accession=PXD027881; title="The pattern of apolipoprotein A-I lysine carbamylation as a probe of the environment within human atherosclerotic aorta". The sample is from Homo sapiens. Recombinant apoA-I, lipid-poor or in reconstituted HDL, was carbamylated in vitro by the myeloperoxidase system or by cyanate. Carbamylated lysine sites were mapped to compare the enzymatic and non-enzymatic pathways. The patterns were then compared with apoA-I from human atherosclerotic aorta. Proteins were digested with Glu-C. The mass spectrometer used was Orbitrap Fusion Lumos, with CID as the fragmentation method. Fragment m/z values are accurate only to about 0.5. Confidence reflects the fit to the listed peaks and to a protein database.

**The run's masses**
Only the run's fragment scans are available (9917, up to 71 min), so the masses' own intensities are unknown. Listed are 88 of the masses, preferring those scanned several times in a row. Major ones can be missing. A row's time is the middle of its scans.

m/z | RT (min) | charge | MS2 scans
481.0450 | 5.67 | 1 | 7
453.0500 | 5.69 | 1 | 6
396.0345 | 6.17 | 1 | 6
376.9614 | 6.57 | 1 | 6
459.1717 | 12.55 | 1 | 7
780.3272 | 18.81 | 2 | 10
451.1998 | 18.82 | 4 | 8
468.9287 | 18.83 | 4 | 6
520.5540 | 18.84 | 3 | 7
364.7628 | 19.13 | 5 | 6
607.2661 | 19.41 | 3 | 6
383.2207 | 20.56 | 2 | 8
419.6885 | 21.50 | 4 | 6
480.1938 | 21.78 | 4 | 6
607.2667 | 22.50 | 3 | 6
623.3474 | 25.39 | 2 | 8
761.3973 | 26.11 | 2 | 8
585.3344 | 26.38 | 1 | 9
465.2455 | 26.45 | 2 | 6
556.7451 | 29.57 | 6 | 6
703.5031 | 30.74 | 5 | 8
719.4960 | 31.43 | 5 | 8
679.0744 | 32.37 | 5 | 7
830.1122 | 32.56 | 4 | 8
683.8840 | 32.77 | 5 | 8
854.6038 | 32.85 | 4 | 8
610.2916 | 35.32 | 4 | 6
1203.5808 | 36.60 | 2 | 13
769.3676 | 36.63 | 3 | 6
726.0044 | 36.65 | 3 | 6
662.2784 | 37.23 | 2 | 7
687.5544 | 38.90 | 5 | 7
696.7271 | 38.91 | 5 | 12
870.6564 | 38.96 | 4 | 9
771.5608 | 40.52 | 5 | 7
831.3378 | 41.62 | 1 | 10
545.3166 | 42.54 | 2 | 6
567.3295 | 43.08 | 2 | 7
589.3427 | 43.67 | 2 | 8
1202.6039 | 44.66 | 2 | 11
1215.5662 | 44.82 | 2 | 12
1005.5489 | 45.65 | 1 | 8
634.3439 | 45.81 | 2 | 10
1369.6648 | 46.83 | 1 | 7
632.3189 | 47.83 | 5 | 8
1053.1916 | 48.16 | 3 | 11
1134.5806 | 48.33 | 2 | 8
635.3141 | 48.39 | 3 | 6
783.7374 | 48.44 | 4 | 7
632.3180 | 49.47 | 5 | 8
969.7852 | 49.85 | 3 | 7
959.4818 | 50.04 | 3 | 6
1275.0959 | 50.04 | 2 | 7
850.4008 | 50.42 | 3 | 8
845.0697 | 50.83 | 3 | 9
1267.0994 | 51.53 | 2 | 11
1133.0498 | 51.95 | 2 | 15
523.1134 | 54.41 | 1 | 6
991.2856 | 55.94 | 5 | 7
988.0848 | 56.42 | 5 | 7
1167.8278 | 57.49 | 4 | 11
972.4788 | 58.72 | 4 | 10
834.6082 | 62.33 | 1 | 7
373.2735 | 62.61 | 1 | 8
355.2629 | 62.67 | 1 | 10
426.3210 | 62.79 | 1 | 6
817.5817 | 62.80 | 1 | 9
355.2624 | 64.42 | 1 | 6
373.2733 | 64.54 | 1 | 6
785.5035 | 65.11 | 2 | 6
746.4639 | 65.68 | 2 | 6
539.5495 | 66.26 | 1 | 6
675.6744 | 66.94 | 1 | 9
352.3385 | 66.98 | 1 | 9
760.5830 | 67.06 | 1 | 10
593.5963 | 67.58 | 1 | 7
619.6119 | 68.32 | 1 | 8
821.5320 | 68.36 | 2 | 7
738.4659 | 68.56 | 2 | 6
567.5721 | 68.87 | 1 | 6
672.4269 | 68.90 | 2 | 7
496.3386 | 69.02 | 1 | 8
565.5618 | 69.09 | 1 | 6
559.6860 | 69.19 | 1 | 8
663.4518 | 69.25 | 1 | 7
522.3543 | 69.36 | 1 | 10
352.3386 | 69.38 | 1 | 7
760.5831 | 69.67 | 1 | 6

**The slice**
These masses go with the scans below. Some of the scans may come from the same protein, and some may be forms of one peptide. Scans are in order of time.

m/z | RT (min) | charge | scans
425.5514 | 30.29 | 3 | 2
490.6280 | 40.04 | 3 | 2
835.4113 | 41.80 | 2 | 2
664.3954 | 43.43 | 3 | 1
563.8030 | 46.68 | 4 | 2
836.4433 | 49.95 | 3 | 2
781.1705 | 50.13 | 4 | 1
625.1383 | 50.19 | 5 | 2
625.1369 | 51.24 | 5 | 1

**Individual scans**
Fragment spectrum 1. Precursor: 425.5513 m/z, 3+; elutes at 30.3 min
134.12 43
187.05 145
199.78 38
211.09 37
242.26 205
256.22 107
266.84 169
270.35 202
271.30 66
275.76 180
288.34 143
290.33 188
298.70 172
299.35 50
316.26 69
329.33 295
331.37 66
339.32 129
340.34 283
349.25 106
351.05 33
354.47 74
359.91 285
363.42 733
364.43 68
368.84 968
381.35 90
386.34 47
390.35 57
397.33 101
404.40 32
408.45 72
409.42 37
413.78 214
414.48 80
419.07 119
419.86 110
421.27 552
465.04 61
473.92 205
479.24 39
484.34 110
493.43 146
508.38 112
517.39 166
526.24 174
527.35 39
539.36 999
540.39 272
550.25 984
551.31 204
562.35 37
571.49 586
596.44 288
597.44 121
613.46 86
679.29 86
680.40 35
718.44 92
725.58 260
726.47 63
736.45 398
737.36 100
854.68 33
Top hit: KLSPLGEEMRD - 99%
Fragment ions: y(1) (134.12), b(2) (242.26), b(5)²⁺ (270.35), y(4)²⁺ (275.76), y(2) (290.33), b(6)²⁺ (298.70), b(3) (329.33), y(5)²⁺ (340.34), b(7)-H2O²⁺ (354.47), b(7)²⁺ (363.42), y(6)²⁺ (368.84), b(4)-H2O (408.45), y(3) (421.27), y(8)²⁺ (473.92), b(9)-H2O²⁺ (484.34), b(9)²⁺ (493.43), y(9)²⁺ (517.39), b(5) (539.36), b(5) isotope (540.39), y(4) (550.25), y(4) isotope (551.31), b(10)²⁺ (571.49), b(6) (596.44), b(6) isotope (597.44), y(5) (679.29), y(5) isotope (680.40), b(7) (725.58), b(7) isotope (726.47), y(6) (736.45), y(6) isotope (737.36), b(8) (854.68)

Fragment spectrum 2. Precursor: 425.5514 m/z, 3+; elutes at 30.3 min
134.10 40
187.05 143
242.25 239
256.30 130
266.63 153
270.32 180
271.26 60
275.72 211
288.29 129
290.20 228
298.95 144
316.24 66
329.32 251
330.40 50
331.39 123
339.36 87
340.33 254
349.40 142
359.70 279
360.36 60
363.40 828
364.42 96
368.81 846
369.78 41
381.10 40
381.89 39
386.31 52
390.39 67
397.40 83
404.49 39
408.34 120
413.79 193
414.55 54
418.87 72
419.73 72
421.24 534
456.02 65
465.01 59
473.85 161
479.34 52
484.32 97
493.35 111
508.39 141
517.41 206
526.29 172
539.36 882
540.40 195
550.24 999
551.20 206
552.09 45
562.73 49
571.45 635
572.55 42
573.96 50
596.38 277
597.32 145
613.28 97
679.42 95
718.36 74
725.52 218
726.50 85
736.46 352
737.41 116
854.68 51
Same precursor as scan 1 and at about the same time. Shared peaks include scan 1's y(4), y(4)²⁺, y(5), y(5)²⁺, y(6), y(6)²⁺, y(8)²⁺ and y(9)²⁺.
Top hit: KLSPLGEEMRD - 99%
Fragment ions: y(1) (134.10), b(2) (242.25), b(5)²⁺ (270.32), y(4)²⁺ (275.72), y(2) (290.20), b(6)²⁺ (298.95), b(3) (329.32), y(5)²⁺ (340.33), y(6)-H2O²⁺ (359.70), b(7)²⁺ (363.40), y(6)²⁺ (368.81), b(4)-H2O (408.34), y(3) (421.24), y(8)²⁺ (473.85), b(9)-H2O²⁺ (484.32), b(9)²⁺ (493.35), y(9)-H2O²⁺ (508.39), y(9)²⁺ (517.41), b(5) (539.36), b(5) isotope (540.40), y(4) (550.24), y(4) isotope (551.20), b(10)²⁺ (571.45), y(10)²⁺ (573.96), b(6) (596.38), b(6) isotope (597.32), y(5) (679.42), y(6)-H2O (718.36), b(7) (725.52), b(7) isotope (726.50), y(6) (736.46), y(6) isotope (737.41)

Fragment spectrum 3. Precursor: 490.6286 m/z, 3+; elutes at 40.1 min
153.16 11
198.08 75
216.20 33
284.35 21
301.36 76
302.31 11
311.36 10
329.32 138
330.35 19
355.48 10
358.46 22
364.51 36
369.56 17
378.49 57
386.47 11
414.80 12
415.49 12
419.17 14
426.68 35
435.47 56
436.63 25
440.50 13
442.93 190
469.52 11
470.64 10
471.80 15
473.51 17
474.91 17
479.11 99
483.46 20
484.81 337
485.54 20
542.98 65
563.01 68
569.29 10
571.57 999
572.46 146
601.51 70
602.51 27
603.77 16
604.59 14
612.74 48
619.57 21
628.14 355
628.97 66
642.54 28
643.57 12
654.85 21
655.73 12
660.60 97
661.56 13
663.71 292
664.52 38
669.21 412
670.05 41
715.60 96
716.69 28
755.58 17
Top hit: GSALGKQLNLKLLD - 99%
Fragment ions: b(3) (216.20), b(4) (329.32), b(8)²⁺ (378.49), b(9)²⁺ (435.47), y(12)³⁺ (442.93), y(8)²⁺ (479.11), precursor-H2O³⁺ (484.81), y(9)²⁺ (542.98), y(10)²⁺ (571.57), y(5) (601.51), y(5) isotope (602.51), b(12)²⁺ (612.74), y(11)²⁺ (628.14), b(7) (642.54), b(7) isotope (643.57), y(12)²⁺ (663.71), b(13)²⁺ (669.21), y(6) (715.60), y(6) isotope (716.69)

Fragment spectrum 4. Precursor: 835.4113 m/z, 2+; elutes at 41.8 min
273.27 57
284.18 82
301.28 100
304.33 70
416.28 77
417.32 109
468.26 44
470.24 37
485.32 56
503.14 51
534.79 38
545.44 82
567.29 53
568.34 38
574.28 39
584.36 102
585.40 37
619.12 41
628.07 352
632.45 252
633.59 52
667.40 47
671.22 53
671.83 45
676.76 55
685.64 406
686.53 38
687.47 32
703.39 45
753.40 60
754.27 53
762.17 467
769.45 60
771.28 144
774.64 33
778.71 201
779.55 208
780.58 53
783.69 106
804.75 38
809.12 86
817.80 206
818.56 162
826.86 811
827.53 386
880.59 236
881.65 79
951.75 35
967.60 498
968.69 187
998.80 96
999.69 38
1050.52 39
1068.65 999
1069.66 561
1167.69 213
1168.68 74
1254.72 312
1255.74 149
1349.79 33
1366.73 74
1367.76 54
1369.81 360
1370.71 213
Top hit: NWDSVTSTFSKLRE - 99%
Fragment ions: a(2) (273.27), b(2)-NH3 (284.18), b(2) (301.28), y(2) (304.33), b(3) (416.28), y(3) (417.32), b(4)-H2O (485.32), b(4) (503.14), y(9)²⁺ (534.79), y(4) (545.44), a(5) (574.28), b(5)-H2O (584.36), y(11)²⁺ (628.07), y(5) (632.45), y(5) isotope (633.59), y(12)²⁺ (685.64), b(6) (703.39), b(13)²⁺ (762.17), y(13)²⁺ (778.71), y(6) (779.55), y(6) isotope (780.58), precursor-H2O²⁺ (826.86), y(7) (880.59), y(7) isotope (881.65), y(8) (967.60), y(8) isotope (968.69), y(9) (1068.65), y(9) isotope (1069.66), y(10) (1167.69), y(10) isotope (1168.68), y(11) (1254.72), y(11) isotope (1255.74), b(12)-NH3 (1349.79), b(12) (1366.73), b(12) isotope (1367.76), y(12) (1369.81), y(12) isotope (1370.71)

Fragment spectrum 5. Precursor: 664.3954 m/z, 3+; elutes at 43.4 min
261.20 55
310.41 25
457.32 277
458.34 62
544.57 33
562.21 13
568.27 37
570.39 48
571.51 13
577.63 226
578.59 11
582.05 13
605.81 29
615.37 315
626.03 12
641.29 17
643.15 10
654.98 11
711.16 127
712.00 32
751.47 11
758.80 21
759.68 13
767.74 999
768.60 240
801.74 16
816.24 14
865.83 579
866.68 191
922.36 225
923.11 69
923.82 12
Top hit: KAKPALEDLRQGLLPVLE at M+1 - 90%
Fragment ions: y(2) (261.20), b(3)-H2O (310.41), y(4) (457.32), y(4) isotope (458.34), b(15)³⁺ (544.57), y(5) (570.39), y(5) isotope (571.51), b(16)³⁺ (577.63), b(17)³⁺ (615.37), b(13)²⁺ (711.16), b(14)²⁺ (767.74), b(16)²⁺ (865.83), b(17)²⁺ (922.36)

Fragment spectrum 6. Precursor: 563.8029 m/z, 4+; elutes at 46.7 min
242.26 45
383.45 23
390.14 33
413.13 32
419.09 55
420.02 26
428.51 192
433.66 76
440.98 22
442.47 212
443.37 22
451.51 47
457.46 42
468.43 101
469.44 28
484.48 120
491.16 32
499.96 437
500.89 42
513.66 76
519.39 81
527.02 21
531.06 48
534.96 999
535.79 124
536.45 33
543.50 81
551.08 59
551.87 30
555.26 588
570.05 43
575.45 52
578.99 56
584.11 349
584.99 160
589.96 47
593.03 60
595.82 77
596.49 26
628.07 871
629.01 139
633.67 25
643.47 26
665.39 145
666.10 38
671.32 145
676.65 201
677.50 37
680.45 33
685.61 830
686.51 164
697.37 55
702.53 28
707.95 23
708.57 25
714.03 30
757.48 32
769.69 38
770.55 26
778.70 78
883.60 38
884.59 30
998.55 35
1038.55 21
Against scan 4, the neutral mass is about 582.37 Da heavier. The peaks in common include that scan's y(9)²⁺, y(11)²⁺ and y(12)²⁺. Shifted by that mass: scan 4's b(2) to 883.60 (b(7) here), b(3) to 998.55 (b(8) here).
Top hit: LKLLDNWDSVTSTFSKLRE - 99%
Fragment ions: b(2) (242.26), b(7)²⁺ (442.47), b(4) (468.43), b(4) isotope (469.44), y(8)²⁺ (484.48), b(8)²⁺ (499.96), y(13)³⁺ (519.39), y(9)²⁺ (534.96), b(9)²⁺ (543.50), y(10)²⁺ or b(10)-H2O²⁺ (584.11), b(10)²⁺ (593.03), y(11)²⁺ (628.07), b(11)²⁺ (643.47), y(17)-H2O³⁺ or y(17)-NH3³⁺ (665.39), y(17)³⁺ (671.32), y(12)-H2O²⁺ or y(12)-NH3²⁺ (676.65), b(6)-NH3 (680.45), y(12)²⁺ (685.61), b(6) (697.37), b(7) (883.60), b(8) (998.55)

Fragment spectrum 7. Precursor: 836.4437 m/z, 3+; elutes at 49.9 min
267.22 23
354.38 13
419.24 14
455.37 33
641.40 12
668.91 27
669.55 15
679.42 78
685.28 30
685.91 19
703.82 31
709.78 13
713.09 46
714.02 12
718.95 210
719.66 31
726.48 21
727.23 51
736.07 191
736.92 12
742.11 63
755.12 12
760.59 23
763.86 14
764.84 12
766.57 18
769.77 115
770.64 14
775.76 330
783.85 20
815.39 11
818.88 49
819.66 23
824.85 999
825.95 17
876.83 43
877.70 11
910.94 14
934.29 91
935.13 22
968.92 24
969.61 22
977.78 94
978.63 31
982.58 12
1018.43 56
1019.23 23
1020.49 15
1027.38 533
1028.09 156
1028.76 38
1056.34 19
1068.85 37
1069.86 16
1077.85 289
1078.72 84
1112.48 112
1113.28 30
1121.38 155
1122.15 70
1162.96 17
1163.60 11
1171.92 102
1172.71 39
Top hit: GSALGKQLNLKLLDNWDSVTSTF - 99%
Fragment ions: y(2) (267.22), y(4) (455.37), b(13)²⁺ (668.91), b(20)³⁺ (718.95), b(14)²⁺ (726.48), b(22)-H2O³⁺ or b(22)-NH3³⁺ (775.76), b(17)²⁺ (934.29), b(18)²⁺ (977.78), b(19)²⁺ (1027.38), b(20)²⁺ (1077.85), b(21)-H2O²⁺ or b(21)-NH3²⁺ (1112.48), b(21)²⁺ (1121.38), b(22)²⁺ (1171.92)

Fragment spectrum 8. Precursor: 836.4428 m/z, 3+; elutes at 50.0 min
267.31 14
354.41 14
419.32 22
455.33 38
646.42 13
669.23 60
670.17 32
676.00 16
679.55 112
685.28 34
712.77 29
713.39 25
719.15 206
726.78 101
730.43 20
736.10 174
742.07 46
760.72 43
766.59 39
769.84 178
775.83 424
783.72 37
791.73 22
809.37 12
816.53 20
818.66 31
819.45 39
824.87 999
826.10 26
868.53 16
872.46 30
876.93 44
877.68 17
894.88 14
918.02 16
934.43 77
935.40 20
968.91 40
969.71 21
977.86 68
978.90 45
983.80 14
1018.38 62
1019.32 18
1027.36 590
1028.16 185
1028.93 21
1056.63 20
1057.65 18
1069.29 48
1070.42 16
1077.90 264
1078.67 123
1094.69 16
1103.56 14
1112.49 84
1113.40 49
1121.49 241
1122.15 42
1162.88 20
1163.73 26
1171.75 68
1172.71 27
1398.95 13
Same precursor as scan 7 and at about the same time. The peaks in common include that scan's b(14)²⁺, b(18)²⁺, b(19)²⁺, b(20)²⁺, b(20)³⁺, b(21)²⁺, b(22)²⁺ and y(4).
Top hit: GSALGKQLNLKLLDNWDSVTSTF - 90%
Fragment ions: y(4) (455.33), b(13)²⁺ (669.23), b(20)³⁺ (719.15), b(14)²⁺ (726.78), b(22)-H2O³⁺ or b(22)-NH3³⁺ (775.83), b(15)²⁺ (783.72), b(18)²⁺ (977.86), b(19)²⁺ (1027.36), y(9) (1056.63), b(20)²⁺ (1077.90), b(21)-H2O²⁺ or b(21)-NH3²⁺ (1112.49), b(21)²⁺ (1121.49), b(22)²⁺ (1171.75)

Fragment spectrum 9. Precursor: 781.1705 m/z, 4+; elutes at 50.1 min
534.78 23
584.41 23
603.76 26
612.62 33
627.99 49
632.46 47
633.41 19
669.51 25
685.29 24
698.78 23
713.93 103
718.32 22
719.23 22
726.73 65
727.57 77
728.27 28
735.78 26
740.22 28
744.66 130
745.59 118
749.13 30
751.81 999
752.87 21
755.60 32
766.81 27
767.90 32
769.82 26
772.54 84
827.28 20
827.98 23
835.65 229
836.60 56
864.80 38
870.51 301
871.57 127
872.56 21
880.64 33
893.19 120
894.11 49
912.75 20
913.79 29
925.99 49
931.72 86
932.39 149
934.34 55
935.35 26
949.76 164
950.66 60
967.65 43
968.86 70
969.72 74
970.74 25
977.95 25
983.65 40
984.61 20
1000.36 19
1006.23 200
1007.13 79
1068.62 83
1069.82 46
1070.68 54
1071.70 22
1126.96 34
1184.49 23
Against scan 4, this peptide measures about 1451.84 Da heavier. Recurring here: that scan's y(5), y(8) and y(9).
Top hit: GSALGKQLN(deam)LKLLDNWDSVTSTFSKLRE - 80% / GSALGKQ(deam)LNLKLLDNWDSVTSTFSKLRE - 10%
Fragment ions for the leading candidate: y(5) (632.46), y(5) isotope (633.41), y(18)³⁺ (713.93), y(19)³⁺ (751.81), y(14)²⁺ (835.65), b(9) (870.51), b(9) isotope (871.57), y(15)²⁺ (893.19), y(16)²⁺ (949.76), y(8) (967.65), b(10) (983.65), b(10) isotope (984.61), y(17)²⁺ (1006.23), y(9) (1068.62)

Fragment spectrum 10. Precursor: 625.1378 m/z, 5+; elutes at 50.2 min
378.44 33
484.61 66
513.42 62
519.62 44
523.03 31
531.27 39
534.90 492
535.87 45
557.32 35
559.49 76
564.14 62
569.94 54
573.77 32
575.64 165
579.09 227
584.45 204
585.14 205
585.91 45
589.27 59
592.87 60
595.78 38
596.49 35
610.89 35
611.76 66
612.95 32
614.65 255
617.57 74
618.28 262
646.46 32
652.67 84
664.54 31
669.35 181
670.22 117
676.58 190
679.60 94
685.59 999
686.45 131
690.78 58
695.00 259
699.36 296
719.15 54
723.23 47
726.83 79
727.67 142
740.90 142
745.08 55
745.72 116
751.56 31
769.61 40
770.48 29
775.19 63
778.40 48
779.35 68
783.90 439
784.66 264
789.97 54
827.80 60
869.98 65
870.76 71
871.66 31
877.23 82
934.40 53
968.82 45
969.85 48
Top hit: GSALGKQLN(deam)LKLLDNWDSVTSTFSKLRE - 55% / GSALGKQ(deam)LNLKLLDNWDSVTSTFSKLRE - 35%
Fragment ions for the leading candidate: y(9)²⁺ (534.90), y(10)²⁺ (584.45), b(16)³⁺ (585.14), b(18)³⁺ (652.67), b(13)²⁺ (669.35), b(19)³⁺ or y(12)²⁺ (685.59), y(6) (779.35), b(15)²⁺ (783.90), b(16)²⁺ (877.23)

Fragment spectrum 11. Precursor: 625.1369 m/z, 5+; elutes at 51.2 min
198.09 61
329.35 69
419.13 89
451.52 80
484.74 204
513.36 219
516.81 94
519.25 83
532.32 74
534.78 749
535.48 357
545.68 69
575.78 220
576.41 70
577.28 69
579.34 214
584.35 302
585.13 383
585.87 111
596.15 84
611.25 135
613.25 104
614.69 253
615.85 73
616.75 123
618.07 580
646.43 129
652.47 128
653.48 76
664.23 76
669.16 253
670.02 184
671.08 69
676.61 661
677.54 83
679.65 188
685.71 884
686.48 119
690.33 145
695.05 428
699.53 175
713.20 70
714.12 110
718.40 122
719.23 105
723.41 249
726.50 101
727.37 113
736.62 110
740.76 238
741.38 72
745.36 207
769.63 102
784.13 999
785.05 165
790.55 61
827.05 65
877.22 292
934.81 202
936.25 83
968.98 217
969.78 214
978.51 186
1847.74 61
Top hit: GSALGKQLNLKLLDN(deam)WDSVTSTFSKLRE - 45% / GSALGKQ(deam)LNLKLLDNWDSVTSTFSKLRE - 25% / GSALGKQLN(deam)LKLLDNWDSVTSTFSKLRE - 25%
Fragment ions for the leading candidate: b(3)-H2O (198.09), b(4) (329.35), b(14)³⁺ or y(8)²⁺ (484.74), y(9)²⁺ (534.78), y(10)²⁺ (584.35), b(16)³⁺ (585.13), y(15)³⁺ (596.15), b(18)³⁺ (652.47), b(13)²⁺ (669.16), b(19)³⁺ or y(12)²⁺ (685.71), y(18)³⁺ (714.12), b(14)²⁺ (726.50), a(8) (727.37), b(15)²⁺ (784.13), y(14)-H2O²⁺ (827.05), b(16)²⁺ (877.22), b(17)²⁺ (934.81), b(18)-H2O²⁺ (968.98), b(18)²⁺ (978.51)

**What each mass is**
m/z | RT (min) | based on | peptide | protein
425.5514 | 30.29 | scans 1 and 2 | KLSPLGEEMRD | APOA1
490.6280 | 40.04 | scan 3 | GSALGKQLNLKLLD | APOA1
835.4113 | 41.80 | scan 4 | NWDSVTSTFSKLRE | APOA1
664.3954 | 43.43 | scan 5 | KAKPALEDLRQGLLPVLE at M+1 | APOA1
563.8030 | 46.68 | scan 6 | LKLLDNWDSVTSTFSKLRE | APOA1
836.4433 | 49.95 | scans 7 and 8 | GSALGKQLNLKLLDNWDSVTSTF | APOA1
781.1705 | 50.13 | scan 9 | GSALGKQLN(deam)LKLLDNWDSVTSTFSKLRE (site uncertain) | APOA1
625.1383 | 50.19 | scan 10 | GSALGKQLN(deam)LKLLDNWDSVTSTFSKLRE (site uncertain) | APOA1
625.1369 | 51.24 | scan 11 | GSALGKQLNLKLLDN(deam)WDSVTSTFSKLRE (site uncertain) | APOA1

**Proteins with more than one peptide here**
- Scans 1, 2, 3, 4, 5, 6, 7, 8, 9, 10 and 11: 7 peptides of Apolipoprotein A-I (APOA1, P02647). These scans cover residues 59-86, 164-174 and 230-247 of its 267 residues.